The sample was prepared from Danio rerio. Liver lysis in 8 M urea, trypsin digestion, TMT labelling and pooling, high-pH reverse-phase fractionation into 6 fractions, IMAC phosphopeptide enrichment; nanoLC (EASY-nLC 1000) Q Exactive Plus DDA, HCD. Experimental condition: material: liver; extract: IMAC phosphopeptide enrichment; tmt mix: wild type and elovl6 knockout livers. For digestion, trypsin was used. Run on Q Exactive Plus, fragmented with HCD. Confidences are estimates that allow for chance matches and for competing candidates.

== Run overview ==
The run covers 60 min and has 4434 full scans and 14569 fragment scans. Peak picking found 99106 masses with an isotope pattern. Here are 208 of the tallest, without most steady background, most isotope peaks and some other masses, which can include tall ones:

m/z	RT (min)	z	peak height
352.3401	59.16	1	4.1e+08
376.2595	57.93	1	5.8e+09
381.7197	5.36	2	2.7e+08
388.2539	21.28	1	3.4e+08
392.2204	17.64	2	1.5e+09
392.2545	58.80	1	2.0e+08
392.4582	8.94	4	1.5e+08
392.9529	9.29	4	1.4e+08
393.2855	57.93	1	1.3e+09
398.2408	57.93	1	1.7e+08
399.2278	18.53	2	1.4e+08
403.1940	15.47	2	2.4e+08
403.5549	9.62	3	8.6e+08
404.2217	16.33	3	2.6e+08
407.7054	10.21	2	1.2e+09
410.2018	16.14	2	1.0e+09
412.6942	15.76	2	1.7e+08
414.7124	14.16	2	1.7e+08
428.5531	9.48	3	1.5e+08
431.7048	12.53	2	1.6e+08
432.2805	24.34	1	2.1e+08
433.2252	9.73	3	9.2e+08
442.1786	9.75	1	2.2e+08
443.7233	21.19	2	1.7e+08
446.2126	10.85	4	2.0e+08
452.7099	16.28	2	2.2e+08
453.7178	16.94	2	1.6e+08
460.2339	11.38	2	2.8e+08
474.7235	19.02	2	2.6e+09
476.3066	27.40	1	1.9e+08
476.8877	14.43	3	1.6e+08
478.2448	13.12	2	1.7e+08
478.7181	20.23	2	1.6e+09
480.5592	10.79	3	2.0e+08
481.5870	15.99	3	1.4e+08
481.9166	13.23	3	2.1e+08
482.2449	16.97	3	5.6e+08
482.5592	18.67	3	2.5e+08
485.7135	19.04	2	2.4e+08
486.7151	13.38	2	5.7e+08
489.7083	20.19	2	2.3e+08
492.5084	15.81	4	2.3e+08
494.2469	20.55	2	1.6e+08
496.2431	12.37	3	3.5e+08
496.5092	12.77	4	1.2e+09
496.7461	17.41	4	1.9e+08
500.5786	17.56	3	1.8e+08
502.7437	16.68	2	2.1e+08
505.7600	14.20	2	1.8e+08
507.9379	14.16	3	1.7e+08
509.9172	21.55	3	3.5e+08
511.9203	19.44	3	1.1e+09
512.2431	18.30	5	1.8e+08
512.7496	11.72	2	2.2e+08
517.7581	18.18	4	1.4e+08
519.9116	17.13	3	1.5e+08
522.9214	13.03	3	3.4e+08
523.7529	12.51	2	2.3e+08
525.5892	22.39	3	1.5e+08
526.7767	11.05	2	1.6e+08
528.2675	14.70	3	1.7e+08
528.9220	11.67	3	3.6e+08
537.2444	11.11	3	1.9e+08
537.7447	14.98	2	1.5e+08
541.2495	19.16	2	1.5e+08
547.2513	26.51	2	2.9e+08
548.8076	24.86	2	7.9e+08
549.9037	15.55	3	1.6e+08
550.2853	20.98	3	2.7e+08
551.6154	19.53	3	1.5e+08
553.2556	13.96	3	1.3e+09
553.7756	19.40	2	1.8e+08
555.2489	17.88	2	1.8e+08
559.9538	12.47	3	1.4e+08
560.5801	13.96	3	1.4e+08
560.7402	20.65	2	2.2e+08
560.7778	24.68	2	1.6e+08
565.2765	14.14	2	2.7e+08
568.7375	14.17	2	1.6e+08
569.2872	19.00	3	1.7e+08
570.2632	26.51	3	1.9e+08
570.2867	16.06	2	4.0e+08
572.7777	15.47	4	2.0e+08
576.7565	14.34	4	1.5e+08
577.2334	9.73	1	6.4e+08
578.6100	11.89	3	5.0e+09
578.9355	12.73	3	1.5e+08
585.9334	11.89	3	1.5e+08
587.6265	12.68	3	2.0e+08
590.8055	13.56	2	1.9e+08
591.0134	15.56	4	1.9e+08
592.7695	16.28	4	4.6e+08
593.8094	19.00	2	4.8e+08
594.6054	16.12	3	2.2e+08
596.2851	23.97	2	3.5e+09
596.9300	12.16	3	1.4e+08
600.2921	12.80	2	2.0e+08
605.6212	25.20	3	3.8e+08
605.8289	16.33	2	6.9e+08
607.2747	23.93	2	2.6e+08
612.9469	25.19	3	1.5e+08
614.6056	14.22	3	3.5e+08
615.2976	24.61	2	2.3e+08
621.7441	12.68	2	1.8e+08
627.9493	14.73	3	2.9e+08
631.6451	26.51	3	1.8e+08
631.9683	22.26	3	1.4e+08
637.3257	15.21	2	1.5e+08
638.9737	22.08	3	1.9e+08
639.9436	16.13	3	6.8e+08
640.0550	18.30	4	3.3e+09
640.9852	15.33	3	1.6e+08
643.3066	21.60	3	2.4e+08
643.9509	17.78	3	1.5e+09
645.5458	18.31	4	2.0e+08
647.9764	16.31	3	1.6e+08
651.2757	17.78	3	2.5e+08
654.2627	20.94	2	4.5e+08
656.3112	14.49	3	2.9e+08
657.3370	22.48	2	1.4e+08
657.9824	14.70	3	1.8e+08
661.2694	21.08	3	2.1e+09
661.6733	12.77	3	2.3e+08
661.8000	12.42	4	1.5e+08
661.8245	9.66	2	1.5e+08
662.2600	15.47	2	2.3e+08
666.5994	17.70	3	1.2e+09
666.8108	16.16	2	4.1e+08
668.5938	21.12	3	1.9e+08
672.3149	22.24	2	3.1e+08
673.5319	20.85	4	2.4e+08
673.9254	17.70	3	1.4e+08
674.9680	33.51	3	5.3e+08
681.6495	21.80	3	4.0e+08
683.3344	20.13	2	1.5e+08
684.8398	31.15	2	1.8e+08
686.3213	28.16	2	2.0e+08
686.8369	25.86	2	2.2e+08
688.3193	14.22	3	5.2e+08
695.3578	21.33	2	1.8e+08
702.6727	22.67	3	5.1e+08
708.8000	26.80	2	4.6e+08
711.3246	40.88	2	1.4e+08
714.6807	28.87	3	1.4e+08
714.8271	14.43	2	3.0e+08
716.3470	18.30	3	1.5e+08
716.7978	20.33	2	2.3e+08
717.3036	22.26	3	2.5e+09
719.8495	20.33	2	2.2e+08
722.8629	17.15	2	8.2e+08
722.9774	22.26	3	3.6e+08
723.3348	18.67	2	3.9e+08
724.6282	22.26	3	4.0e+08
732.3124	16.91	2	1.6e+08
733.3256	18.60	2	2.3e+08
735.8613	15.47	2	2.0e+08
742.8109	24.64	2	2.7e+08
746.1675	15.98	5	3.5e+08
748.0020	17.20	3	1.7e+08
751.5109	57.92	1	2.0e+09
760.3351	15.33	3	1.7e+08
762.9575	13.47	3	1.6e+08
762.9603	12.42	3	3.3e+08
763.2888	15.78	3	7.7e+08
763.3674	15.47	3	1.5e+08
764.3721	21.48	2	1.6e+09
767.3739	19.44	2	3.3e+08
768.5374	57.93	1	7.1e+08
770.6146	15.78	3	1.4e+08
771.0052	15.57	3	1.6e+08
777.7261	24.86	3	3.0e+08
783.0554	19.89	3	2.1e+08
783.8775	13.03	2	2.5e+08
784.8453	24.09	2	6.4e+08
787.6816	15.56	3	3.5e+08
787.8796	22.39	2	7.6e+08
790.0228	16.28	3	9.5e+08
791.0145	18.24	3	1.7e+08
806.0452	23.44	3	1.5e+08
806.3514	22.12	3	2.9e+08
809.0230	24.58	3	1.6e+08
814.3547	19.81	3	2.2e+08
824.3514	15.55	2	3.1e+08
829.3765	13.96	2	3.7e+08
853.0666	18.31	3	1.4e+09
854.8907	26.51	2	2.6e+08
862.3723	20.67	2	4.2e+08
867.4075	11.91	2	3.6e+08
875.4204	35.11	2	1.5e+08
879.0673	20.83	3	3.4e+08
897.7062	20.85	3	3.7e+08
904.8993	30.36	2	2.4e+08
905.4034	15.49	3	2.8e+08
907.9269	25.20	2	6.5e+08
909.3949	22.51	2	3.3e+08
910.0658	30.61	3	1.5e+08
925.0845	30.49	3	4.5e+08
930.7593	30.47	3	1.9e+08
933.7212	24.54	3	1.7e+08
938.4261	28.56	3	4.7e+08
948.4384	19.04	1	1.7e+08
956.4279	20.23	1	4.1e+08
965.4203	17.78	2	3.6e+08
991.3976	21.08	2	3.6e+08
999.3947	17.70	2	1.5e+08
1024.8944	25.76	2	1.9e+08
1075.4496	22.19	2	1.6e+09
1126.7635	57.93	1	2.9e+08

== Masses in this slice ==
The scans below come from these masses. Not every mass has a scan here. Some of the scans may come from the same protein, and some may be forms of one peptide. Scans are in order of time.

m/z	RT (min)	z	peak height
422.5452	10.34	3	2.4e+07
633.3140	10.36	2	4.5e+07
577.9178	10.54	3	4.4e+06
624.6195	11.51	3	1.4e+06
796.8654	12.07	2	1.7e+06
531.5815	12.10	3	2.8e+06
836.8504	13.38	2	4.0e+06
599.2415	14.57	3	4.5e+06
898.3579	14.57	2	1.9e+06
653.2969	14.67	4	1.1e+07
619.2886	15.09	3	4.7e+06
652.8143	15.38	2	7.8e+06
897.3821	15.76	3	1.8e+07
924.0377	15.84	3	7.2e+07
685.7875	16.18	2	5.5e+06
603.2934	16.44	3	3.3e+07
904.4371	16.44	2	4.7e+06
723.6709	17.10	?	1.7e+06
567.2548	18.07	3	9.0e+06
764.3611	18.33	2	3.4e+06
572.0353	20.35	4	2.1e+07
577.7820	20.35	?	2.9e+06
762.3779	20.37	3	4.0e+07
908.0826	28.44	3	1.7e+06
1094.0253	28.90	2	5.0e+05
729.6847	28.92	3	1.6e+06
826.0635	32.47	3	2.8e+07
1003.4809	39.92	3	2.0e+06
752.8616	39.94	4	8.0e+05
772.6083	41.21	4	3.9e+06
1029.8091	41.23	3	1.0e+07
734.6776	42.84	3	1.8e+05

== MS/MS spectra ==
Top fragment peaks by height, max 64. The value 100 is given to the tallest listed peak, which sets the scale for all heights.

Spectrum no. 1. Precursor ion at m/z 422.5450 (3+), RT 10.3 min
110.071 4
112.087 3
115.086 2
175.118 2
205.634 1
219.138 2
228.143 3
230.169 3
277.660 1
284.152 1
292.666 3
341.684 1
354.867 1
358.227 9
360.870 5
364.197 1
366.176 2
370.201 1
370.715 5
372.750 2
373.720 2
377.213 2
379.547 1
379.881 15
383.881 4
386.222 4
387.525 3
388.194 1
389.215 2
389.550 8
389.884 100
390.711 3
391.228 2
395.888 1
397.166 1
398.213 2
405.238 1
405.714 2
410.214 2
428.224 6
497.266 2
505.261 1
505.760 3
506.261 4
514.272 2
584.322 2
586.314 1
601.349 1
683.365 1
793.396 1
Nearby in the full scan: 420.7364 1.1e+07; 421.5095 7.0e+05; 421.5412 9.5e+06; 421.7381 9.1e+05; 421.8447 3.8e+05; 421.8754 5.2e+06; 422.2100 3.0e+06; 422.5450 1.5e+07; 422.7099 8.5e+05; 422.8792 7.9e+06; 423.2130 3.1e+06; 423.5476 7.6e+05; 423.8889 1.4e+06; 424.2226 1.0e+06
Top candidate: (+229.16)-QPERPSS(+79.97)R
Assignment confidence: tentative, 50%
Lower-ranked matches: (+229.16)-QPERPS(+79.97)SR (tentative, 45%)
The peaks do not settle the modification site.
Labelled peaks, assuming the first: 112.09: immonium R-NH3 | 175.12: y1 | 230.17: intact tag | 292.67: y5-H3PO4++ | 358.23: b1 | 370.72: b4++ | 389.88: precursor-H3PO4+++ | 397.17: y6-H2O++ | 405.71: y7-H3PO4++ | 428.22: y4-H3PO4 | 497.27: b7-H3PO4++ | 584.32: b3

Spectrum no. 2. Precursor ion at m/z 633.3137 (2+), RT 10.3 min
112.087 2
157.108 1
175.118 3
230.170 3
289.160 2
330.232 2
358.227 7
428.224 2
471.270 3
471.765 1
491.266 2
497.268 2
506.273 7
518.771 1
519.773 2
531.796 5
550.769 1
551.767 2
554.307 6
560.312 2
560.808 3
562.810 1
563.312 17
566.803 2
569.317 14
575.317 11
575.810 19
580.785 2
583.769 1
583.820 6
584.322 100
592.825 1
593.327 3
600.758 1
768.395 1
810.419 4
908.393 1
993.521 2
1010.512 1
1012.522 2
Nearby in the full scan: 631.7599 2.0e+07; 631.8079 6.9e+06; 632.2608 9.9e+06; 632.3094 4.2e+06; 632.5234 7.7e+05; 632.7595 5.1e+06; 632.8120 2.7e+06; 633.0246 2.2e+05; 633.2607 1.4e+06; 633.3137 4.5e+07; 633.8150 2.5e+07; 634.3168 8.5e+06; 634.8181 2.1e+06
Top candidate: (+229.16)-QPERPSS(+79.97)R
Assignment confidence: tentative, 50%
Lower-ranked matches: (+229.16)-QPERPS(+79.97)SR (speculative, 30%)
The peaks do not settle the modification site.
Labelled peaks, assuming the first: 112.09: immonium R-NH3 | 157.11: y1-H2O | 175.12: y1 | 230.17: intact tag | 330.23: a1 | 358.23: b1 | 428.22: y4-H3PO4 | 497.27: b7-H3PO4++ | 584.32: b3 | 810.42: y7-H3PO4 | 908.39: y7 | 993.52: b7-H3PO4

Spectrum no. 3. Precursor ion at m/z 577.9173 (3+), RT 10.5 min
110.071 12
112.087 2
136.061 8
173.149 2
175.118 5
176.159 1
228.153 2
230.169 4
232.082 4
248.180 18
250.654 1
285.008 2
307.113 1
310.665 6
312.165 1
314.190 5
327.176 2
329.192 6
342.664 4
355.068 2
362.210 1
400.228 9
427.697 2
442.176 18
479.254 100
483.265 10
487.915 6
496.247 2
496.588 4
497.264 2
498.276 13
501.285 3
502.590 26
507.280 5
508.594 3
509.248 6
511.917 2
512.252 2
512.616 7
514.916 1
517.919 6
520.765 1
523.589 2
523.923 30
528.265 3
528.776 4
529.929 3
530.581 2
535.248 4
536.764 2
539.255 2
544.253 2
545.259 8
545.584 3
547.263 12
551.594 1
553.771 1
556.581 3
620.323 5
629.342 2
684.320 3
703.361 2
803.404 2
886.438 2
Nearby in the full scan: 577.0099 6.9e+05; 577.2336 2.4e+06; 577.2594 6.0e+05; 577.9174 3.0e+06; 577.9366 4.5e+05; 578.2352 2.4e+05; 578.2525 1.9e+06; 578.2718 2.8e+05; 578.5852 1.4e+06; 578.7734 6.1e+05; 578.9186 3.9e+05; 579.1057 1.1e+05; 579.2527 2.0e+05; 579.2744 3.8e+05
Top candidate: (+229.16)-TTS(+79.97)QSSM(+15.99)HM(+15.99)APGR
Assignment confidence: speculative, 30%
Lower-ranked matches: (+229.16)-TTSQS(+79.97)SM(+15.99)HM(+15.99)APGR (speculative, 15%); (+229.16)-T(+79.97)TSQSSM(+15.99)HM(+15.99)APGR (speculative, 15%); (+229.16)-TTSQSS(+79.97)M(+15.99)HM(+15.99)APGR (speculative, 15%)
The peaks do not settle the modification site.
Labelled peaks, assuming the first: 110.07: immonium H | 112.09: immonium R-NH3 | 175.12: y1 | 230.17: intact tag | 310.67: y6-CH4SO++ | 312.17: y3-NH3 | 329.19: y3 | 342.66: y6++ | 400.23: y4 | 483.27: y5-CH4SO | 501.29: b3-H3PO4 | 544.25: b8-H3PO4++ | 545.26: precursor-H3PO4+++ | 547.26: y5 | 556.58: precursor-CH4SO+++ | 620.32: y6-CH4SO | 629.34: b4-H3PO4 | 684.32: y6 | 803.40: b6-H3PO4

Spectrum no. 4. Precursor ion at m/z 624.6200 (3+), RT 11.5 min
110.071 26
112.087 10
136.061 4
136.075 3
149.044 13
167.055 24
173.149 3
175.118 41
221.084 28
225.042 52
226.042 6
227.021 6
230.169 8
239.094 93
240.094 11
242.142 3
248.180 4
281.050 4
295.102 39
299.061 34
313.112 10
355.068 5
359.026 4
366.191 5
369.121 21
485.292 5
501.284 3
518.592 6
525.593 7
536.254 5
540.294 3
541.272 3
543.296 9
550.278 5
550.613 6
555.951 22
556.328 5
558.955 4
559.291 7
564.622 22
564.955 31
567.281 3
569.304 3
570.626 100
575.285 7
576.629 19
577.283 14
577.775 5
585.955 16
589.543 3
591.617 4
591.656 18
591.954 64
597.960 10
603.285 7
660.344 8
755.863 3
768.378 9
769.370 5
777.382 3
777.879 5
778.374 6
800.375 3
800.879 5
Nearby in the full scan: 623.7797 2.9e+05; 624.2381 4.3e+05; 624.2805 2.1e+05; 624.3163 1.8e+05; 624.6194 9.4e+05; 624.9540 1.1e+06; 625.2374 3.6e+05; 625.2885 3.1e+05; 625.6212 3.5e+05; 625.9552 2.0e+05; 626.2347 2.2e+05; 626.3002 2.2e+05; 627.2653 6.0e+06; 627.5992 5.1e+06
Top candidate: (+229.16)-TTS(+79.97)QSSMHM(+15.99)APGRR
Assignment confidence: speculative, 30%
Lower-ranked matches: (+229.16)-T(+79.97)TSQSSM(+15.99)HMAPGRR (speculative, 15%); (+229.16)-TTS(+79.97)QSSM(+15.99)HMAPGRR (speculative, 15%); (+229.16)-TT(+79.97)SQSSM(+15.99)HMAPGRR (speculative, 10%)
The peaks do not settle the modification site.
Labelled peaks, assuming the first: 110.07: immonium H | 112.09: immonium R-NH3 | 175.12: y1 | 230.17: intact tag | 485.29: y4 | 501.28: b3-H3PO4 | 536.25: b8-H3PO4++ | 556.33: y5 | 591.95: precursor-H3PO4+++ | 603.29: precursor-CH4SO+++ | 800.38: b13-H3PO4++ | 800.88: b13-H3PO4++ isotope

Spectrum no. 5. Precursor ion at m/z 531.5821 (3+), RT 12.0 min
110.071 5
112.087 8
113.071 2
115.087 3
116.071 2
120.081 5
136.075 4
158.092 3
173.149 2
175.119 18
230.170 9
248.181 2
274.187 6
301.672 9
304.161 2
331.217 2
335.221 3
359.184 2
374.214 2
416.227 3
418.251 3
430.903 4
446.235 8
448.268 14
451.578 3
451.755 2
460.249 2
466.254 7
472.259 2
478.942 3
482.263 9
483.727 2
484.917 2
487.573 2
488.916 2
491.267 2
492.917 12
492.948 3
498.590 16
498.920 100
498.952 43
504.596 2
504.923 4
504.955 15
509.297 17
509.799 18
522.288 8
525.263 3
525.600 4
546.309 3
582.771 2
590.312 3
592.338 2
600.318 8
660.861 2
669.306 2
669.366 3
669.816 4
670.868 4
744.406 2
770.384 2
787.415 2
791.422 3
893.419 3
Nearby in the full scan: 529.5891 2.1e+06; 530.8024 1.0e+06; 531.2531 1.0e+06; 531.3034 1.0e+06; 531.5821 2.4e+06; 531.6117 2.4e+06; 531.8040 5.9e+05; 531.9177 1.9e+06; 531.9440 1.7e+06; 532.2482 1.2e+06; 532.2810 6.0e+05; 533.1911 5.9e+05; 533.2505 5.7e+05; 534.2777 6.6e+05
Top candidate: (+229.16)-TSQYS(+79.97)DRPSSR
Assignment confidence: firm, 98%
Lower-ranked matches: none
Labelled peaks: 112.09: immonium R-NH3 | 136.08: immonium Y | 158.09: y1-NH3 | 175.12: y1 | 230.17: intact tag | 301.67: y5++ | 331.22: b1 | 359.18: y6++ | 418.25: b2 | 446.24: y4 | 498.92: precursor-H3PO4+++ | 525.26: b7-H3PO4++ | 546.31: b3 | 582.77: y10-H3PO4++ | 893.42: b6-H3PO4

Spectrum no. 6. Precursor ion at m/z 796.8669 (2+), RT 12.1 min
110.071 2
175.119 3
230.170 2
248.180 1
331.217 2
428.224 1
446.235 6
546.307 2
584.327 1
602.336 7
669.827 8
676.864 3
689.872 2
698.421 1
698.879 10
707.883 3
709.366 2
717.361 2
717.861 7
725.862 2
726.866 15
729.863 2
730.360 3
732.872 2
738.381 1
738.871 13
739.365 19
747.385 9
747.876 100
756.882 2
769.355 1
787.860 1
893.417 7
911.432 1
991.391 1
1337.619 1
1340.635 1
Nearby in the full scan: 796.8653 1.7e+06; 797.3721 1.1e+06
Same neutral mass as scan 5, at another charge and at about the same time. Recurring here: that scan's b1, b3, y1 and y4.
Top candidate: (+229.16)-TSQYS(+79.97)DRPSSR
Assignment confidence: firm, 98%
Lower-ranked matches: none
Labelled peaks: 175.12: y1 | 230.17: intact tag | 331.22: b1 | 428.22: y4-H2O | 446.24: y4 | 546.31: b3 | 584.33: y5-H2O | 602.34: y5 | 709.37: b4 | 717.36: y6 | 747.88: precursor-H3PO4++ | 787.86: precursor-H2O++ | 893.42: b6-H3PO4 | 991.39: b6

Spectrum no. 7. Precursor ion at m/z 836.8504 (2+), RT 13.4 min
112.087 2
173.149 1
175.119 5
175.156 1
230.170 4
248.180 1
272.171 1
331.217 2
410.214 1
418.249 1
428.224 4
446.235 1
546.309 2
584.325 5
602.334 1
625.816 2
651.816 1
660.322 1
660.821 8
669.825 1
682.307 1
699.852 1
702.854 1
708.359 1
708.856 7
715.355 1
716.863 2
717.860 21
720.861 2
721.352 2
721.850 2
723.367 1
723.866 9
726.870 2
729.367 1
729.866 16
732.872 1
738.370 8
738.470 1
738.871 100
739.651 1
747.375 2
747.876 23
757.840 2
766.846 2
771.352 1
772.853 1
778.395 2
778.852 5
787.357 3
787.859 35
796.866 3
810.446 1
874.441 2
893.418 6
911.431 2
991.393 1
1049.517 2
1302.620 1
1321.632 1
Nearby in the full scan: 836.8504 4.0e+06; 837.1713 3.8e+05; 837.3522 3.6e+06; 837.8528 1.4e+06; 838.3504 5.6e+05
Compared with scan 5, this peptide measures about 79.96 Da heavier. Recurring here: scan 5's b1, b2, b3 and y1.
Top candidate: (+229.16)-TSQYS(+79.97)DRPSS(+79.97)R
Assignment confidence: tentative, 50%
Lower-ranked matches: (+229.16)-TSQYS(+79.97)DRPS(+79.97)SR (tentative, 45%)
The peaks do not settle the modification site.
Labelled peaks, assuming the first: 112.09: immonium R-NH3 | 175.12: y1 | 230.17: intact tag | 331.22: b1 | 418.25: b2 | 428.22: y4-H3PO4 | 546.31: b3 | 584.33: y5-H3PO4 | 682.31: y5 | 778.40: b5-H3PO4 | 787.86: precursor-H3PO4++ | 893.42: b6-H3PO4 | 991.39: b6 | 1049.52: b7-H3PO4

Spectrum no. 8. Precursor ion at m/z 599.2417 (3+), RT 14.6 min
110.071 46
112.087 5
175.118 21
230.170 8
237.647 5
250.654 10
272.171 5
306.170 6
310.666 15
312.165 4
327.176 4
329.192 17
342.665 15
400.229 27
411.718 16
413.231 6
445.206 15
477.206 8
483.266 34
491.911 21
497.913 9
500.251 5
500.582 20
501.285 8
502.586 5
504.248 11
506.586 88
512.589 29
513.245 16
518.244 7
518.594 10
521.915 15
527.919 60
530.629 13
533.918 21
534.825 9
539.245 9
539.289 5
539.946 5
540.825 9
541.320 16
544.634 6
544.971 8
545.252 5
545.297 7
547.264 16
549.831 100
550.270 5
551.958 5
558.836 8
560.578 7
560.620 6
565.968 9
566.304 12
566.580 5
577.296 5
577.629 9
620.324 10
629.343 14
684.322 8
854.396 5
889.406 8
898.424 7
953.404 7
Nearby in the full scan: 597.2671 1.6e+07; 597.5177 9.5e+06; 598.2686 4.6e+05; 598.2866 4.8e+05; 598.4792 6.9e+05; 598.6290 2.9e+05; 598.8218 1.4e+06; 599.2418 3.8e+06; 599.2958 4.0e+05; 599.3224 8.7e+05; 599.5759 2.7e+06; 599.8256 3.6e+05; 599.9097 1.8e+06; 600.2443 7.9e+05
Top candidate: (+229.16)-TTS(+79.97)QSS(+79.97)MHM(+15.99)APGR
Assignment confidence: speculative, 30%
Lower-ranked matches: (+229.16)-T(+79.97)TSQSS(+79.97)MHM(+15.99)APGR (speculative, 15%); (+229.16)-TTS(+79.97)QS(+79.97)SMHM(+15.99)APGR (speculative, 15%); (+229.16)-TTSQS(+79.97)S(+79.97)MHM(+15.99)APGR (speculative, 10%)
The peaks do not settle the modification site.
Labelled peaks, assuming the first: 110.07: immonium H | 112.09: immonium R-NH3 | 175.12: y1 | 230.17: intact tag | 310.67: y6-CH4SO++ | 312.17: y3-NH3 | 329.19: y3 | 342.67: y6++ | 400.23: y4 | 483.27: y5-CH4SO | 501.29: b3-H3PO4 | 547.26: y5 | 566.58: precursor-H3PO4+++ | 620.32: y6-CH4SO | 629.34: b4-H3PO4 | 684.32: y6

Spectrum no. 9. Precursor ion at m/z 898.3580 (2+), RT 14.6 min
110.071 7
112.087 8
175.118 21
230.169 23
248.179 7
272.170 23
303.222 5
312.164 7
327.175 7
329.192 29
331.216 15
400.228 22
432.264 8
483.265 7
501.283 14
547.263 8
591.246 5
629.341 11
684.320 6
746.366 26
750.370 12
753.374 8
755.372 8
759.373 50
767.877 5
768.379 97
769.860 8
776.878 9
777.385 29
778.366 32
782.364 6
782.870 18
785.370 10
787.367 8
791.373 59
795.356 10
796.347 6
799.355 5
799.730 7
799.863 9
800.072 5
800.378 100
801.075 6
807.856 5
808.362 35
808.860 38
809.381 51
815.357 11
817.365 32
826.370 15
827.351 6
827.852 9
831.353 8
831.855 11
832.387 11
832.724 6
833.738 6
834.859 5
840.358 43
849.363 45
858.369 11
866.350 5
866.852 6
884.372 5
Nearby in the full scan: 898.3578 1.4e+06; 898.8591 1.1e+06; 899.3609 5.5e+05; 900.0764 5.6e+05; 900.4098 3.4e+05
Top candidate: (+229.16)-TTS(+79.97)QSS(+79.97)MHM(+15.99)APGR
Assignment confidence: tentative, 55%
Lower-ranked matches: (+229.16)-TTS(+79.97)QS(+79.97)SMHM(+15.99)APGR (speculative, 35%); (+229.16)-TTSQS(+79.97)S(+79.97)MHM(+15.99)APGR (speculative, 5%)
The peaks do not settle the modification site.
Labelled peaks, assuming the first: 110.07: immonium H | 112.09: immonium R-NH3 | 175.12: y1 | 230.17: intact tag | 303.22: a1 | 312.16: y3-NH3 | 329.19: y3 | 331.22: b1 | 400.23: y4 | 432.26: b2 | 483.27: y5-CH4SO | 501.28: b3-H3PO4 | 547.26: y5 | 629.34: b4-H3PO4 | 684.32: y6 | 796.35: b5-H2O | 815.36: y7 | 849.36: precursor-H3PO4++ | 866.35: precursor-CH4SO++ | 866.85: precursor-CH4SO++ isotope

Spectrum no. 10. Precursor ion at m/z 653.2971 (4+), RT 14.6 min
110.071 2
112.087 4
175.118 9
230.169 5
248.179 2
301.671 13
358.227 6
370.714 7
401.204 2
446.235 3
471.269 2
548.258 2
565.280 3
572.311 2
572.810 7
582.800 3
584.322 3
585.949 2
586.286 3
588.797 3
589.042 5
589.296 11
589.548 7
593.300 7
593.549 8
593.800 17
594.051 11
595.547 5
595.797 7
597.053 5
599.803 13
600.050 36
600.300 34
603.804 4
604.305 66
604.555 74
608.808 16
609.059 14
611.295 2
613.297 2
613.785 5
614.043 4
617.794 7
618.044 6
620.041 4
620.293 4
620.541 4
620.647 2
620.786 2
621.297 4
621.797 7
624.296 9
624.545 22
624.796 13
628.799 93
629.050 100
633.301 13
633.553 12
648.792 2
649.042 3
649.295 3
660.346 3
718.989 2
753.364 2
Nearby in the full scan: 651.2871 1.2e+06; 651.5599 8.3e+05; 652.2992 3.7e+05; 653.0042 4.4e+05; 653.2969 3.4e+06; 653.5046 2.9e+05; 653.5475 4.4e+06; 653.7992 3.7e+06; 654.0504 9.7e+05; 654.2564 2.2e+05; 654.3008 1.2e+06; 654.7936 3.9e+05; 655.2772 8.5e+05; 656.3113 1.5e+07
Top candidate: (+229.16)-QPERPS(+79.97)SRTS(+79.97)QYSDRPSSR
Assignment confidence: speculative, 20%
Lower-ranked matches: (+229.16)-QPERPSS(+79.97)RTS(+79.97)QYSDRPSSR (speculative, 20%); (+229.16)-QPERPS(+79.97)S(+79.97)RTSQYSDRPSSR (speculative, 10%); (+229.16)-QPERPSS(+79.97)RT(+79.97)SQYSDRPSSR (speculative, 5%)
The peaks do not settle the modification site.
Labelled peaks, assuming the first: 112.09: immonium R-NH3 | 175.12: y1 | 230.17: intact tag | 301.67: y5++ | 358.23: b1 | 370.71: b4++ | 446.24: y4 | 548.26: y9++ | 584.32: b3 | 628.80: precursor-H3PO4++++ | 629.05: precursor-H3PO4++++ isotope | 648.79: precursor-H2O++++ | 649.04: precursor-NH3++++ | 649.30: precursor-NH3++++ isotope

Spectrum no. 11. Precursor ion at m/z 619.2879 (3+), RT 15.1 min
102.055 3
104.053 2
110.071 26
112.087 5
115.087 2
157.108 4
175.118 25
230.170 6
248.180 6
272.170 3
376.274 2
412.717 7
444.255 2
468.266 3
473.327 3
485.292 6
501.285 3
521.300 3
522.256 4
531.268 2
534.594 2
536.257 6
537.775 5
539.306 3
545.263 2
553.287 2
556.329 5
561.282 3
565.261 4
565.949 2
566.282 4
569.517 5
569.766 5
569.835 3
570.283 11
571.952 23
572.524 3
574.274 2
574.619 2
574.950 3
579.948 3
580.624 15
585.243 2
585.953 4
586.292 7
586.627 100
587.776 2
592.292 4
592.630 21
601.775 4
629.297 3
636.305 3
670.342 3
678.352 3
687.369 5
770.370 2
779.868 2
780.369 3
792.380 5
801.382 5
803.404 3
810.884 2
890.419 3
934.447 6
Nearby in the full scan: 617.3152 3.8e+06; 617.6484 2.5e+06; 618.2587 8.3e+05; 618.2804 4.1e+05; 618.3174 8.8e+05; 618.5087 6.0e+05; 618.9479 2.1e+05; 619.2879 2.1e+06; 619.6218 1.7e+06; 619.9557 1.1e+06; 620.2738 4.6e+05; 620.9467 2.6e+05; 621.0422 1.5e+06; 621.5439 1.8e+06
Top candidate: (+229.16)-TTS(+79.97)QSSMHMAPGRR
Assignment confidence: tentative, 50%
Lower-ranked matches: (+229.16)-T(+79.97)TSQSSMHMAPGRR (speculative, 25%); (+229.16)-TT(+79.97)SQSSMHMAPGRR (speculative, 20%)
The peaks do not settle the modification site.
Labelled peaks, assuming the first: 104.05: immonium M | 110.07: immonium H | 112.09: immonium R-NH3 | 157.11: y1-H2O | 175.12: y1 | 230.17: intact tag | 412.72: y7++ | 468.27: y4-NH3 | 485.29: y4 | 501.29: b3-H3PO4 | 536.26: b8-H3PO4++ | 539.31: y5-NH3 | 556.33: y5 | 585.24: b8++ | 586.63: precursor-H3PO4+++ | 601.78: b9-H3PO4++ | 629.30: y11++ | 670.34: y6-NH3 | 687.37: y6 | 792.38: b13-H3PO4++ | 803.40: b6-H3PO4 | 934.45: b7-H3PO4

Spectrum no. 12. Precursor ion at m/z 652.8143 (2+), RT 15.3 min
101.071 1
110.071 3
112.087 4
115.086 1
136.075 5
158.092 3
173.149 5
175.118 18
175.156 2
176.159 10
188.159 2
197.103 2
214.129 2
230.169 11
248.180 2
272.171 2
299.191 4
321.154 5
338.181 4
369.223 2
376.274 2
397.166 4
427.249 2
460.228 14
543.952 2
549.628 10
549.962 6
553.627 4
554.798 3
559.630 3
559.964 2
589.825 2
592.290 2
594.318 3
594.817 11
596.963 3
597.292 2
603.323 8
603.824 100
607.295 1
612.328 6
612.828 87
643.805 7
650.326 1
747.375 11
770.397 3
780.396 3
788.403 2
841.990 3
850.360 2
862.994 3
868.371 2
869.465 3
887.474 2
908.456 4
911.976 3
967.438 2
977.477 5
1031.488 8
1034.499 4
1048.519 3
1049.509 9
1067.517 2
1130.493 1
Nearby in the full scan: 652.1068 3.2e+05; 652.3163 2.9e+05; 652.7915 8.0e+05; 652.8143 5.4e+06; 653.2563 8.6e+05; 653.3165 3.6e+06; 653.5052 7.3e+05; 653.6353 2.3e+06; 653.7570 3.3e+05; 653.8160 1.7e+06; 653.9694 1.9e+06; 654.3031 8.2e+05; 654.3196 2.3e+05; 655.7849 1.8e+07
Top candidate: (+229.16)-S(+79.97)QQSQVYR
Assignment confidence: firm, 99%
Lower-ranked matches: none
Labelled peaks: 101.07: immonium Q | 112.09: immonium R-NH3 | 136.08: immonium Y | 158.09: y1-NH3 | 175.12: y1 | 230.17: intact tag | 321.15: y2-NH3 | 338.18: y2 | 397.17: b1 | 427.25: b2-H3PO4 | 603.82: precursor-H3PO4++ | 643.81: precursor-H2O++ | 770.40: b5-H3PO4 | 780.40: y6 | 850.36: b5-H2O | 868.37: b5 | 869.47: b6-H3PO4 | 908.46: y7 | 967.44: b6 | 1130.49: b7

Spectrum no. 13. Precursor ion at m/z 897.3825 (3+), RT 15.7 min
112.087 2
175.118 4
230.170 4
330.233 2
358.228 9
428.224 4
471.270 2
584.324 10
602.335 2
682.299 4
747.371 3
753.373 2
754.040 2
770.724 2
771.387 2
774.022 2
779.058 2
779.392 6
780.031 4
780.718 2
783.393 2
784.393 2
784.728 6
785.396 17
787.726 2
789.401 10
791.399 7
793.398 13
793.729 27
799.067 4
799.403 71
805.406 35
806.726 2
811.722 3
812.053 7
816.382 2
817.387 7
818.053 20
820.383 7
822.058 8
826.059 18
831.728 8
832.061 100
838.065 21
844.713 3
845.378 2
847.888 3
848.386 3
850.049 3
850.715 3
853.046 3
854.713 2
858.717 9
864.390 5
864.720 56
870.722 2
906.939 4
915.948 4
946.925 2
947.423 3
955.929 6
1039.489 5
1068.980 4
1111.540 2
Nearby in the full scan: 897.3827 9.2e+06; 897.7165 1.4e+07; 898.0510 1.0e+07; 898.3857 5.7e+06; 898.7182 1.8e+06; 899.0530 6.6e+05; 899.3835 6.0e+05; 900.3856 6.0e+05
Top candidate: not identified

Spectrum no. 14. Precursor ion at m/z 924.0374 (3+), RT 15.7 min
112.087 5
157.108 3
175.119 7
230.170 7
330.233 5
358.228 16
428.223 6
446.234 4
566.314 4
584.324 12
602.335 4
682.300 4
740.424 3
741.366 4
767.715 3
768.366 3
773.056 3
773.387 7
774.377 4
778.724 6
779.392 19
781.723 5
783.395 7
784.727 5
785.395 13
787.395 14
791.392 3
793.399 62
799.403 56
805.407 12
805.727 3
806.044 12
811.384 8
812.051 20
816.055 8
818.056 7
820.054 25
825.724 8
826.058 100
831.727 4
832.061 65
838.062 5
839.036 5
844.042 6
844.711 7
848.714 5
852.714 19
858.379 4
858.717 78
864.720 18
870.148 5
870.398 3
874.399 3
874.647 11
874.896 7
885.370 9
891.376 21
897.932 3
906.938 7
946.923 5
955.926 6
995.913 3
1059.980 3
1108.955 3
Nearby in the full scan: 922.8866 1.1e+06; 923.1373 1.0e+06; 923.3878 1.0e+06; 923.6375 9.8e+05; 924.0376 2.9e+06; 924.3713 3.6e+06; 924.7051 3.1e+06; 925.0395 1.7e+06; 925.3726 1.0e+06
Top candidate: none found

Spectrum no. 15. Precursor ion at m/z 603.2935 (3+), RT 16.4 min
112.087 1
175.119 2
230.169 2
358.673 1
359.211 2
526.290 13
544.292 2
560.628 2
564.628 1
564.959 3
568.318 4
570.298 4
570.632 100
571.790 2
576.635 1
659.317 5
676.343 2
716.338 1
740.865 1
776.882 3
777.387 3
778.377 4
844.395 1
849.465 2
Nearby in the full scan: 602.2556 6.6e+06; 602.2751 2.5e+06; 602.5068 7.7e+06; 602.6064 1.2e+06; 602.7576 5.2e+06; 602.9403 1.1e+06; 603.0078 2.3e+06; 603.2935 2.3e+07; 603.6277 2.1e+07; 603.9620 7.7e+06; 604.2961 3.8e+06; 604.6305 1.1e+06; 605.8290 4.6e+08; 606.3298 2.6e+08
Top candidate: (+229.16)-EANDGQAARPNLS(+79.97)R
Assignment confidence: firm, 99%
Lower-ranked matches: none
Labelled peaks: 112.09: immonium R-NH3 | 175.12: y1 | 230.17: intact tag | 359.21: b1 | 544.29: b3 | 568.32: y5-H3PO4 | 570.63: precursor-H3PO4+++ | 571.79: b9++ | 659.32: b4 | 676.34: y13-H3PO4++ | 716.34: b5 | 844.40: b6

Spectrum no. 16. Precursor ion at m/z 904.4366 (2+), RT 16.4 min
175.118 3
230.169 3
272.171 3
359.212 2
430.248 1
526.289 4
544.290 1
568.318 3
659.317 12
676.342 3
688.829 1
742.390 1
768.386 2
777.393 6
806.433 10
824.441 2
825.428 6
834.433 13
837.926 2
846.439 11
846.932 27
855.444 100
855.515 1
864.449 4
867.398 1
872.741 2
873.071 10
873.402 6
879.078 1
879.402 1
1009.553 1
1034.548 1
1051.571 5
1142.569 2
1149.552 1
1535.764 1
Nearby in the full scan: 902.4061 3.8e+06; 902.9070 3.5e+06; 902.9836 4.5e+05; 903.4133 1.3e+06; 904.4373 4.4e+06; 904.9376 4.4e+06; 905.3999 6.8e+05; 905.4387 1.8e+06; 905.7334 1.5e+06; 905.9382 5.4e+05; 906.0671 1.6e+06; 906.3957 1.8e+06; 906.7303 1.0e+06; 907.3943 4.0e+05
Same neutral mass as scan 15, at another charge and at about the same time. The peaks in common include that scan's b1, b3, b4 and y1.
Top candidate: (+229.16)-EANDGQAARPNLS(+79.97)R
Assignment confidence: good, 90%
Lower-ranked matches: none
Labelled peaks: 175.12: y1 | 230.17: intact tag | 359.21: b1 | 430.25: b2 | 544.29: b3 | 568.32: y5-H3PO4 | 659.32: b4 | 676.34: y13-H3PO4++ | 768.39: b13-H3PO4++ | 855.44: precursor-H3PO4++ | 1051.57: y10-H3PO4 | 1142.57: b9 | 1149.55: y10 | 1535.76: b13-H3PO4

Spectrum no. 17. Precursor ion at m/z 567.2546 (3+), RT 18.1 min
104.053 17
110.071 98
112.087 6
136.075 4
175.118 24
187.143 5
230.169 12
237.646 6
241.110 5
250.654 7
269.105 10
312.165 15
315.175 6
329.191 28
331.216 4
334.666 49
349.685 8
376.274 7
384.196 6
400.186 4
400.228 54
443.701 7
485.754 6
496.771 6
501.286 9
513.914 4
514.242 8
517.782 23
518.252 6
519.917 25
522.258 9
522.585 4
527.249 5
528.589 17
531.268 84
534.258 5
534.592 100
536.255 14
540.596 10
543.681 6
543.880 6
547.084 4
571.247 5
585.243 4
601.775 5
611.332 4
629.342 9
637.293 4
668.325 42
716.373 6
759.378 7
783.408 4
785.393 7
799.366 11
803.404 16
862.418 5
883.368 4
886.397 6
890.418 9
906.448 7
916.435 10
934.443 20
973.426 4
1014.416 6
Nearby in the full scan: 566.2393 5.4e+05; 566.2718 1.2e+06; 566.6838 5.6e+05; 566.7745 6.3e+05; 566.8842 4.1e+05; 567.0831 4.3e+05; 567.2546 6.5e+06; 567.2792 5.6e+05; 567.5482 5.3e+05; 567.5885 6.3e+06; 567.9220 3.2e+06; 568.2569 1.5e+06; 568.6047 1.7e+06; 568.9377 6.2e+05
Top candidate: (+229.16)-TTS(+79.97)QSSMHMAPGR
Assignment confidence: tentative, 45%
Lower-ranked matches: (+229.16)-TT(+79.97)SQSSMHMAPGR (tentative, 40%); (+229.16)-T(+79.97)TSQSSMHMAPGR (speculative, 10%)
The peaks do not settle the modification site.
Labelled peaks, assuming the first: 104.05: immonium M | 110.07: immonium H | 112.09: immonium R-NH3 | 175.12: y1 | 230.17: intact tag | 241.11: internal MH-CO | 269.11: internal MH | 312.17: y3-NH3 | 329.19: y3 | 331.22: b1 | 334.67: y6++ | 400.19: y7++ | 400.23: y4 | 443.70: y8++ | 501.29: b3-H3PO4 | 514.24: y5-NH3 | 531.27: y5 | 534.59: precursor-H3PO4+++ | 536.26: b8-H3PO4++ | 585.24: b8++ | 601.78: b9-H3PO4++ | 629.34: b4-H3PO4 | 637.29: b10-H3PO4++ | 668.33: y6 | 716.37: b5-H3PO4 | 799.37: y7 | 803.40: b6-H3PO4 | 883.37: b6-H2O | 886.40: y8 | 934.44: b7-H3PO4 | 973.43: y9 | 1014.42: b7-H2O

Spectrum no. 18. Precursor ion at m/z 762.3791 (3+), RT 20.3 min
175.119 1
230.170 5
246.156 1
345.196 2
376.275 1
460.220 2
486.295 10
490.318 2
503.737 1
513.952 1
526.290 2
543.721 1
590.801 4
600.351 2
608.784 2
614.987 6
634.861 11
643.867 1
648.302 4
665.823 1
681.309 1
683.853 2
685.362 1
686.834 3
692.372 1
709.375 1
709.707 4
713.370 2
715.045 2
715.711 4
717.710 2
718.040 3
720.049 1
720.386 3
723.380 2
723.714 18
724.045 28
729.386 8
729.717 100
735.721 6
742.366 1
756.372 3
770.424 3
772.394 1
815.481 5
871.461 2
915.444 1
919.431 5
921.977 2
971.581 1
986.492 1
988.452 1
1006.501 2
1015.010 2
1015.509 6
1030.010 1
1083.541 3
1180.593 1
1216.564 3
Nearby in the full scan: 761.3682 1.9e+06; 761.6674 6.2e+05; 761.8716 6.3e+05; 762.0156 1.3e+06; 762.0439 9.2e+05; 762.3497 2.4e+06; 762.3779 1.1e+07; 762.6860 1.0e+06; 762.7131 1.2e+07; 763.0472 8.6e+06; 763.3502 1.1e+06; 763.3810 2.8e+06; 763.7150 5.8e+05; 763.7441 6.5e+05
Top candidate: (+229.16)-DSTDRDS(+79.97)LDRPVENK(+229.16)
Assignment confidence: firm, 99%
Lower-ranked matches: none
Labelled peaks: 230.17: intact tag | 345.20: b1 | 376.28: y1 | 460.22: b6++ | 486.30: y6++ | 490.32: y2 | 543.72: b7++ | 600.35: y8++ | 608.78: b9-H3PO4++ | 634.86: y9-H3PO4++ | 648.30: b4 | 683.85: y9++ | 686.83: b10-H3PO4++ | 692.37: y10-H3PO4++ | 729.72: precursor-H3PO4+++ | 756.37: precursor-H2O+++ | 770.42: y11-H3PO4++ | 815.48: y5 | 919.43: b6 | 921.98: y14-H3PO4++ | 971.58: y6 | 988.45: b7-H3PO4 | 1216.56: b9-H3PO4

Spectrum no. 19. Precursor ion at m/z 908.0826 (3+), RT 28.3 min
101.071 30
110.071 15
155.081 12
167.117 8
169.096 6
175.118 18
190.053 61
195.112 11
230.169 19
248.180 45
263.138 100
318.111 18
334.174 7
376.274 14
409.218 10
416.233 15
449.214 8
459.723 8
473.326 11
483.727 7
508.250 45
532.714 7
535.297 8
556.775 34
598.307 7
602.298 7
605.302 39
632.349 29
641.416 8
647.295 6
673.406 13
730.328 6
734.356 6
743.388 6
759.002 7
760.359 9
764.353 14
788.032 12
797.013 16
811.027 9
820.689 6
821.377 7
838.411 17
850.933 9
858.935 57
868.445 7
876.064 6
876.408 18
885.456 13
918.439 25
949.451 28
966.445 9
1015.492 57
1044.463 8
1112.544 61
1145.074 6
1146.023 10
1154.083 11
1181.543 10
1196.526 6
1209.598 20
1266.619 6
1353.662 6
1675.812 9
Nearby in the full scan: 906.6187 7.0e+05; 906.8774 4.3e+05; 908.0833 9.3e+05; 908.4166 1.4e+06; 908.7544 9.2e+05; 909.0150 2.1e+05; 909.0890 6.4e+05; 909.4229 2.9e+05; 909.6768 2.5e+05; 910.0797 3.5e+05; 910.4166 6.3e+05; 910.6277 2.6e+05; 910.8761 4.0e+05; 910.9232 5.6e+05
Top candidate: (+42.01)-M(+15.99)QPPPRTT(+79.97)PPGASGPPPPSGGPNSFR
Assignment confidence: fair, 75%
Lower-ranked matches: (+42.01)-M(+15.99)QPPPRT(+79.97)TPPGASGPPPPSGGPNSFR (speculative, 25%)
The peaks do not settle the modification site.
Labelled peaks, assuming the first: 101.07: immonium Q | 155.08: internal PG | 167.12: internal PP-CO | 175.12: y1 | 190.05: b1 | 195.11: internal PP | 318.11: b2 | 409.22: y3 | 459.72: y9++ | 508.25: y10++ | 556.78: y11++ | 602.30: y5-H2O | 605.30: y12++ | 730.33: internal PPPRTT(+79.97) | 734.36: y7 | 838.41: y18++ | 918.44: y9 | 949.45: b8-H3PO4 | 1015.49: y10 | 1112.54: y11 | 1146.02: y23-NH3++ | 1154.08: y24-H3PO4++ | 1209.60: y12 | 1266.62: y13 | 1675.81: y18

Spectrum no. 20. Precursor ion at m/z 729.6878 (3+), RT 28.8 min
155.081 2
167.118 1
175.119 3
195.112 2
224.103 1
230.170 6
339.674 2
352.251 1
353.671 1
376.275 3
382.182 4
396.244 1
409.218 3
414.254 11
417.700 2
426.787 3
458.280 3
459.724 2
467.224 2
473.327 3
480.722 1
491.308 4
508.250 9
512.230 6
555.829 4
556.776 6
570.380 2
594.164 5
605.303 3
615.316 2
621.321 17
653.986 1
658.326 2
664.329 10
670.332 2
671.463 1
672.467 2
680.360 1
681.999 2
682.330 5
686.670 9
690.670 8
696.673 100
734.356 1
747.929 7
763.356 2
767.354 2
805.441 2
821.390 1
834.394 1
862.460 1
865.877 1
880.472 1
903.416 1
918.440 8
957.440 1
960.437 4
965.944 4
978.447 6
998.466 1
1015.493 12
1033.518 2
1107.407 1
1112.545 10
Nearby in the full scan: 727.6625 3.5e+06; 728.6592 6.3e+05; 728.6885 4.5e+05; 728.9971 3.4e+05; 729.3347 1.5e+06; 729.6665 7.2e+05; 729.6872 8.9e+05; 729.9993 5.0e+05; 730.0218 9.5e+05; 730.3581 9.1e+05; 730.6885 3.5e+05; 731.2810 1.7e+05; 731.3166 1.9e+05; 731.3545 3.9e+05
Top candidate: (+229.16)-TT(+79.97)PPGASGPPPPSGGPNSFR
Assignment confidence: good, 85%
Lower-ranked matches: (+229.16)-T(+79.97)TPPGASGPPPPSGGPNSFR (speculative, 15%)
The peaks do not settle the modification site.
Labelled peaks, assuming the first: 175.12: y1 | 230.17: intact tag | 409.22: y3 | 414.25: b2-H3PO4 | 459.72: y9++ | 467.22: internal PPGASG | 508.25: y10++ | 512.23: b2 | 556.78: y11++ | 605.30: y12++ | 734.36: y7 | 763.36: b5 | 821.39: y8 | 834.39: b6 | 880.47: b8-H3PO4 | 903.42: b7-H2O | 918.44: y9 | 960.44: b8-H2O | 978.45: b8 | 998.47: y10-NH3 | 1015.49: y10 | 1112.55: y11

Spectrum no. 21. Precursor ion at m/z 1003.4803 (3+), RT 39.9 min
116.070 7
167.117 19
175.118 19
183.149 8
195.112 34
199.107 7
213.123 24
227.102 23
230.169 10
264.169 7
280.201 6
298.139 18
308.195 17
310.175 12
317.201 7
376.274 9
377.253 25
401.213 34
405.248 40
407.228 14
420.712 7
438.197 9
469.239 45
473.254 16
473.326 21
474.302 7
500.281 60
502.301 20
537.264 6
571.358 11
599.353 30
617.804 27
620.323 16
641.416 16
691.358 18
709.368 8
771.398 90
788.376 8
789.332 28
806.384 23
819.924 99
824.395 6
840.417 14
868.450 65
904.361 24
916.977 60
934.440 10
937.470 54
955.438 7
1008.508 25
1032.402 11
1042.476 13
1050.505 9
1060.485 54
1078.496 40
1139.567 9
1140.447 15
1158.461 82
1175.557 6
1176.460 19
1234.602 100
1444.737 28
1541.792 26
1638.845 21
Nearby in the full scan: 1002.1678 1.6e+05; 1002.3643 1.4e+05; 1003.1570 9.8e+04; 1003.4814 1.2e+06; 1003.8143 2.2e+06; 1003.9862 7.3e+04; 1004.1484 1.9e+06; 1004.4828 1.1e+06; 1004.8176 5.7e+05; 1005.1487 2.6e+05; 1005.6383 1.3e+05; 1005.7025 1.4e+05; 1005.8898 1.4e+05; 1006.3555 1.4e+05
Top candidate: (+229.16)-SSSFAN(+0.98)QGS(+79.97)PPPPPIPEAPPQDVPER
Assignment confidence: good, 90%
Lower-ranked matches: none
Labelled peaks: 167.12: internal PP-CO | 175.12: y1 | 195.11: internal PP | 199.11: internal PE-CO | 227.10: internal PE | 230.17: intact tag | 298.14: internal PEA | 308.20: internal PPI | 317.20: b1 | 401.21: y3 | 405.25: internal PPPI | 420.71: y7++ | 438.20: internal PPQD | 469.24: y8++ | 473.25: b3-H2O | 500.28: y4 | 502.30: internal PPPPI | 537.26: internal PPQDV | 599.35: internal PPPPPI | 617.80: y11++ | 620.32: b4-H2O | 691.36: b5-H2O | 709.37: b5 | 771.40: y14++ | 806.38: b6-H2O | 819.92: y15++ | 824.40: b6 | 840.42: y7 | 868.45: y16++ | 916.98: y17++ | 934.44: b7-H2O | 937.47: y8 | 1008.51: y9 | 1078.50: b9-H3PO4 | 1158.46: b9-H2O | 1175.56: b10-H3PO4 | 1234.60: y11 | 1444.74: y13 | 1541.79: y14 | 1638.85: y15

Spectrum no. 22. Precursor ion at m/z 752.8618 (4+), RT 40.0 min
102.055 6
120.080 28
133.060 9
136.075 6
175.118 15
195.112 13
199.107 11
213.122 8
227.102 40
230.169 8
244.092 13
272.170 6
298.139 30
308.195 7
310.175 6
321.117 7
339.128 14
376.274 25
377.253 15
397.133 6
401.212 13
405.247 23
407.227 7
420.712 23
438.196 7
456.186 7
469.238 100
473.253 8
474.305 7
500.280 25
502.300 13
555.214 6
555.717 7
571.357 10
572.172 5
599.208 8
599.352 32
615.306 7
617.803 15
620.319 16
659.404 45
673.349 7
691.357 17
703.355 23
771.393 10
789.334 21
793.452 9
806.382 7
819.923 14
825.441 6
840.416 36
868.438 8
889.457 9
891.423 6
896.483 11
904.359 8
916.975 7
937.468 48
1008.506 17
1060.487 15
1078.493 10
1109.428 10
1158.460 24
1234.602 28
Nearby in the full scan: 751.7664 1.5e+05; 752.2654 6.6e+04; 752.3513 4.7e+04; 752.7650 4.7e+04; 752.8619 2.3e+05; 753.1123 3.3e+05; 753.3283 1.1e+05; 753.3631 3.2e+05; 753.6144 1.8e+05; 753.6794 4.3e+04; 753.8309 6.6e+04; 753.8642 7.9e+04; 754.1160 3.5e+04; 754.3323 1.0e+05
Same neutral mass as scan 21, in a different charge state and at about the same time. A modification may sit on another residue here, which would move the fragments between the two sites. Shared peaks include scan 21's y8, y8++, y9, y11, y11++, y14++, y15++ and y17++.
Top candidate: (+229.16)-SSS(+79.97)FAN(+0.98)QGSPPPPPIPEAPPQDVPER
Assignment confidence: good, 90%
Lower-ranked matches: none
Labelled peaks: 102.06: immonium E | 120.08: immonium F | 175.12: y1 | 195.11: internal PP | 199.11: internal PE-CO | 227.10: internal PE | 230.17: intact tag | 244.09: internal N(+0.98)Q | 298.14: internal PEA | 308.20: internal PPI | 401.21: y3 | 405.25: internal PPPI | 420.71: y7++ | 438.20: internal PPQD | 469.24: y8++ | 473.25: b3-H3PO4 | 500.28: y4 | 502.30: internal PPPPI | 599.35: internal PPPPPI | 615.31: y5 | 617.80: y11++ | 620.32: b4-H3PO4 | 691.36: b5-H3PO4 | 771.39: y14++ | 789.33: b5 | 806.38: b6-H3PO4 | 819.92: y15++ | 840.42: y7 | 904.36: b6 | 916.98: y17++ | 937.47: y8 | 1008.51: y9 | 1078.49: b9-H3PO4 | 1158.46: b9-H2O | 1234.60: y11

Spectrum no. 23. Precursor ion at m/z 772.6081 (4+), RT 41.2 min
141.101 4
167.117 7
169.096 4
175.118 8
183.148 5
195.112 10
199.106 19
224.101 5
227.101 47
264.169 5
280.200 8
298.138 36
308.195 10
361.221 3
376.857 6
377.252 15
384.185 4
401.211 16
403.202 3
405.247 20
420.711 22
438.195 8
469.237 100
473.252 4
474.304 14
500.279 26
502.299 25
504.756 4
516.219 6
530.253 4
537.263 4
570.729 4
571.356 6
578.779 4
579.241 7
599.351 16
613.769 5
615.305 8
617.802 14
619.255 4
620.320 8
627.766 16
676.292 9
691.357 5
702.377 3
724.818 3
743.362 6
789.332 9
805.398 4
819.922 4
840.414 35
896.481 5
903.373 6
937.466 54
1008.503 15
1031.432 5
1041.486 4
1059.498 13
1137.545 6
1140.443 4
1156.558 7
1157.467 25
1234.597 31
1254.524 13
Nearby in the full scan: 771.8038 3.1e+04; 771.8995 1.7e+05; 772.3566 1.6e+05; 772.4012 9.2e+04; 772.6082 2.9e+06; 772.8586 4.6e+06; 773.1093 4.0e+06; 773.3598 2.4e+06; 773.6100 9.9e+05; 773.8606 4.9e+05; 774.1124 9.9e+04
Top candidate: (+229.16)-SS(+79.97)SFANQGS(+79.97)PPPPPIPEAPPQDVPER
Assignment confidence: speculative, 35%
Lower-ranked matches: (+229.16)-SSS(+79.97)FANQGS(+79.97)PPPPPIPEAPPQDVPER (speculative, 35%); (+229.16)-S(+79.97)SSFANQGS(+79.97)PPPPPIPEAPPQDVPER (speculative, 30%)
The peaks do not settle the modification site.
Labelled peaks, assuming the first: 141.10: internal AP-CO | 167.12: internal PP-CO | 169.10: internal AP | 175.12: y1 | 195.11: internal PP | 199.11: internal PE-CO | 227.10: internal PE | 298.14: internal PEA | 308.20: internal PPI | 384.19: y3-NH3 | 401.21: y3 | 405.25: internal PPPI | 420.71: y7++ | 438.20: internal PPQD | 469.24: y8++ | 473.25: b3-H3PO4 | 500.28: y4 | 502.30: internal PPPPI | 504.76: y9++ | 537.26: internal PPQDV | 599.35: internal PPPPPI | 615.31: y5 | 617.80: y11++ | 620.32: b4-H3PO4 | 691.36: b5-H3PO4 | 743.36: y6 | 789.33: b5 | 805.40: b6-H3PO4 | 819.92: y15++ | 840.41: y7 | 903.37: b6 | 937.47: y8 | 1008.50: y9 | 1031.43: b7 | 1137.55: y10 | 1157.47: b9-H3PO4 | 1234.60: y11 | 1254.52: b10-H3PO4

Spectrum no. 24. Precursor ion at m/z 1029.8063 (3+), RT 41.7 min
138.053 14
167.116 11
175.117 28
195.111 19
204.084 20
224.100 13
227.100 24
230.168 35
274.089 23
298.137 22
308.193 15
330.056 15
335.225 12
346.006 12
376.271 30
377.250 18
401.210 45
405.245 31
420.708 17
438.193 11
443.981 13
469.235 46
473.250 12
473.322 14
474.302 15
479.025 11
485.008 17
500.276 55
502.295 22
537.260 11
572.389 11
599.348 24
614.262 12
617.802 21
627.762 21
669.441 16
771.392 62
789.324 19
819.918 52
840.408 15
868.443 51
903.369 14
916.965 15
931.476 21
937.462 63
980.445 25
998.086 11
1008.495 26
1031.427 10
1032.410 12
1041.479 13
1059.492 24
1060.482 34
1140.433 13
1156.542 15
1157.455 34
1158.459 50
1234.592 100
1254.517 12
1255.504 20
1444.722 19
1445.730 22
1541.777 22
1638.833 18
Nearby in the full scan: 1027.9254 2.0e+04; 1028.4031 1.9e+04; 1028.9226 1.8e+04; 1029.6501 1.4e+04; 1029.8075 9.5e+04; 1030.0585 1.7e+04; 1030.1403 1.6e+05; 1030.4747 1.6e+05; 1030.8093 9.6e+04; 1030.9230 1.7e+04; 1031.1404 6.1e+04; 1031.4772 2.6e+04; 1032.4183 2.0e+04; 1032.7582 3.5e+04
Top candidate: (+229.16)-S(+79.97)SSFANQGS(+79.97)PPPPPIPEAPPQDVPER
Assignment confidence: tentative, 40%
Lower-ranked matches: (+229.16)-SSS(+79.97)FANQGS(+79.97)PPPPPIPEAPPQDVPER (speculative, 30%); (+229.16)-SS(+79.97)SFANQGS(+79.97)PPPPPIPEAPPQDVPER (speculative, 25%)
The peaks do not settle the modification site.
Labelled peaks, assuming the first: 167.12: internal PP-CO | 175.12: y1 | 195.11: internal PP | 227.10: internal PE | 230.17: intact tag | 298.14: internal PEA | 308.19: internal PPI | 401.21: y3 | 405.25: internal PPPI | 420.71: y7++ | 438.19: internal PPQD | 469.24: y8++ | 473.25: b3-H3PO4 | 500.28: y4 | 502.30: internal PPPPI | 537.26: internal PPQDV | 599.35: internal PPPPPI | 617.80: y11++ | 771.39: y14++ | 789.32: b5 | 819.92: y15++ | 840.41: y7 | 868.44: y16++ | 903.37: b6 | 916.97: y17++ | 937.46: y8 | 1008.50: y9 | 1031.43: b7 | 1234.59: y11 | 1254.52: b10-H3PO4 | 1444.72: y13 | 1445.73: y13 isotope | 1541.78: y14 | 1638.83: y15

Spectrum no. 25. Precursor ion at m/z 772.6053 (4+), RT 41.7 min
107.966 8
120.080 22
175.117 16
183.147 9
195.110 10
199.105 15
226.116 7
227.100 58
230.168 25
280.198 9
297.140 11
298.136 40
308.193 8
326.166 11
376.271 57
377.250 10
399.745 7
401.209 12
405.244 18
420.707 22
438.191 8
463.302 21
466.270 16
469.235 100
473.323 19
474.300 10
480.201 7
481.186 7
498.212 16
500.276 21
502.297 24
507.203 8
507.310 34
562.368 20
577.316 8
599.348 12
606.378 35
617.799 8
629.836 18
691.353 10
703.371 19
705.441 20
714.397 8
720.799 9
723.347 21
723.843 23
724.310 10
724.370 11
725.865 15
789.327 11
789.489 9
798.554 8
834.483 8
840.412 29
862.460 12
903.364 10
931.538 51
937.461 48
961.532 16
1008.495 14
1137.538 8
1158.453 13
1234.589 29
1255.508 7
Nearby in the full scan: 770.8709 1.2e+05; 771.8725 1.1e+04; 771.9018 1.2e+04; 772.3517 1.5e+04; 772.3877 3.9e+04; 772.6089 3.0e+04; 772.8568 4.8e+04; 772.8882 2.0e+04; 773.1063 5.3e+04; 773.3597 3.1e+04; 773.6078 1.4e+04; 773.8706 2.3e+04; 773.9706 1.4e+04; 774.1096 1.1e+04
Top candidate: (+229.16)-SSS(+79.97)FANQGS(+79.97)PPPPPIPEAPPQDVPER
Assignment confidence: tentative, 45%
Lower-ranked matches: (+229.16)-SS(+79.97)SFANQGS(+79.97)PPPPPIPEAPPQDVPER (speculative, 35%); (+229.16)-S(+79.97)SSFANQGS(+79.97)PPPPPIPEAPPQDVPER (speculative, 10%)
The peaks do not settle the modification site.
Labelled peaks, assuming the first: 120.08: immonium F | 175.12: y1 | 230.17: intact tag | 298.14: internal PEA | 308.19: internal PPI | 326.17: internal VPE | 401.21: y3 | 405.24: internal PPPI | 420.71: y7++ | 438.19: internal PPQD | 469.24: y8++ | 500.28: y4 | 502.30: internal PPPPI | 599.35: internal PPPPPI | 617.80: y11++ | 691.35: b5-H3PO4 | 789.33: b5 | 840.41: y7 | 903.36: b6 | 937.46: y8 | 1008.50: y9 | 1137.54: y10 | 1234.59: y11

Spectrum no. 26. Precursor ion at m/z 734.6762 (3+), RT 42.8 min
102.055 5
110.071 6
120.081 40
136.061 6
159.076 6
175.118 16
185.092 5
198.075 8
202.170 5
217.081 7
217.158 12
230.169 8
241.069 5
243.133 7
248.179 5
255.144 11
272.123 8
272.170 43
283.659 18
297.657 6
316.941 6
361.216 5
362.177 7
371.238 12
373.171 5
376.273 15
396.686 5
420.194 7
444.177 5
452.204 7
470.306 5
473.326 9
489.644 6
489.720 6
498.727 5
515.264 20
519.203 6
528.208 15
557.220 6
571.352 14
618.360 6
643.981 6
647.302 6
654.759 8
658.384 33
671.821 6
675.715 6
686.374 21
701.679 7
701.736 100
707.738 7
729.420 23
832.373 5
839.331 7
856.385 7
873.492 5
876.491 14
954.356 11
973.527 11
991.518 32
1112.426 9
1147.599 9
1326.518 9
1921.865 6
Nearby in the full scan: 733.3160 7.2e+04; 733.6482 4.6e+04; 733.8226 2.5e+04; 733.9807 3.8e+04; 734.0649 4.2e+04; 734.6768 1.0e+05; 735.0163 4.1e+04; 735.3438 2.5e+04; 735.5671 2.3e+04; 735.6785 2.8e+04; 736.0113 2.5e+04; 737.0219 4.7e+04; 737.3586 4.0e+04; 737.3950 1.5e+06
Top candidate: (+229.16)-ESS(+79.97)PEDTGVDFASTVVPR
Assignment confidence: fair, 70%
Lower-ranked matches: (+229.16)-ES(+79.97)SPEDTGVDFASTVVPR (speculative, 25%)
The peaks do not settle the modification site.
Labelled peaks, assuming the first: 102.06: immonium E | 120.08: immonium F | 159.08: internal TG | 175.12: y1 | 217.08: internal DT | 230.17: intact tag | 255.14: y2-NH3 | 272.12: internal GVD | 272.17: y2 | 371.24: y3 | 373.17: internal DTGV | 470.31: y4 | 515.26: b3-H3PO4 | 571.35: y5 | 658.38: y6 | 729.42: y7 | 839.33: b5 | 856.39: b6-H3PO4 | 876.49: y8 | 954.36: b6 | 991.52: y9 | 1112.43: b8 | 1147.60: y11 | 1326.52: b10

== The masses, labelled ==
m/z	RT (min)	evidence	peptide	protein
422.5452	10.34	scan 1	(+229.16)-QPERPSS(+79.97)R (site uncertain)	sec16a
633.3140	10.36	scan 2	(+229.16)-QPERPSS(+79.97)R (site uncertain)	sec16a
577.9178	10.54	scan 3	(+229.16)-TTS(+79.97)QSSM(+15.99)HM(+15.99)APGR (site uncertain)	sec16a
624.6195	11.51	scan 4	(+229.16)-TTS(+79.97)QSSMHM(+15.99)APGRR (only a guess)	sec16a, if the peptide is right
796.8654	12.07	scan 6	(+229.16)-TSQYS(+79.97)DRPSSR	sec16a
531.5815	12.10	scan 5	(+229.16)-TSQYS(+79.97)DRPSSR	sec16a
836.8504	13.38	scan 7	(+229.16)-TSQYS(+79.97)DRPSS(+79.97)R (site uncertain)	sec16a
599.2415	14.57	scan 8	(+229.16)-TTS(+79.97)QSS(+79.97)MHM(+15.99)APGR (only a guess)	sec16a, if the peptide is right
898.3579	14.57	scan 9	(+229.16)-TTS(+79.97)QSS(+79.97)MHM(+15.99)APGR (site uncertain)	sec16a
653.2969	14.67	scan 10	(+229.16)-QPERPS(+79.97)SRTS(+79.97)QYSDRPSSR (only a guess)	sec16a, if the peptide is right
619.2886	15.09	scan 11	(+229.16)-TTS(+79.97)QSSMHMAPGRR (site uncertain)	sec16a
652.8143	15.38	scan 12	(+229.16)-S(+79.97)QQSQVYR	sec16a
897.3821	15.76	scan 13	unlabelled	-
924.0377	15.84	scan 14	unlabelled	-
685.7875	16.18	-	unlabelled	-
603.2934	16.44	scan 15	(+229.16)-EANDGQAARPNLS(+79.97)R	sec16a
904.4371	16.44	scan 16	(+229.16)-EANDGQAARPNLS(+79.97)R	sec16a
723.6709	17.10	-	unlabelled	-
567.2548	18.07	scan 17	(+229.16)-TTS(+79.97)QSSMHMAPGR (site uncertain)	sec16a
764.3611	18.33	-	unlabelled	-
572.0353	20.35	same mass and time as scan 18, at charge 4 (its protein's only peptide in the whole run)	(+229.16)-DSTDRDS(+79.97)LDRPVENK(+229.16)	vps11 (rests on one peptide)
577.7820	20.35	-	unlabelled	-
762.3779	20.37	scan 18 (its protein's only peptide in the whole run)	(+229.16)-DSTDRDS(+79.97)LDRPVENK(+229.16)	vps11 (rests on one peptide)
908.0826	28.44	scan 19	(+42.01)-M(+15.99)QPPPRTT(+79.97)PPGASGPPPPSGGPNSFR (site uncertain)	sec16a
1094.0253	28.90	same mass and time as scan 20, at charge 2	(+229.16)-TT(+79.97)PPGASGPPPPSGGPNSFR (site uncertain)	sec16a
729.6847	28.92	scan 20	(+229.16)-TT(+79.97)PPGASGPPPPSGGPNSFR (site uncertain)	sec16a
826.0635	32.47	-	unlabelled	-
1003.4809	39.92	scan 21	(+229.16)-SSSFAN(+0.98)QGS(+79.97)PPPPPIPEAPPQDVPER	sec16a
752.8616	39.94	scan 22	(+229.16)-SSS(+79.97)FAN(+0.98)QGSPPPPPIPEAPPQDVPER	sec16a
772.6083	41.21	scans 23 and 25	(+229.16)-SSS(+79.97)FANQGS(+79.97)PPPPPIPEAPPQDVPER (site uncertain)	sec16a
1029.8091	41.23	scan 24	(+229.16)-S(+79.97)SSFANQGS(+79.97)PPPPPIPEAPPQDVPER (site uncertain)	sec16a
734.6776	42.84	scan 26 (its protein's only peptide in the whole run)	(+229.16)-ESS(+79.97)PEDTGVDFASTVVPR (site uncertain)	eif2ak4 (rests on one peptide)

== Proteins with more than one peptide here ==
- Scans 1, 2, 3, 5, 6, 7, 9, 11, 12, 15, 16, 17, 19, 20, 21, 22, 23, 24 and 25: 9 peptides of Protein transport protein sec16 (sec16a, A0A8M3B225). These scans cover residues 1-26, 747-760, 1010-1028, 1167-1174, 1870-1883 and 1899-1924 of its 2183 residues. Scans 4, 8 and 10 may belong here too.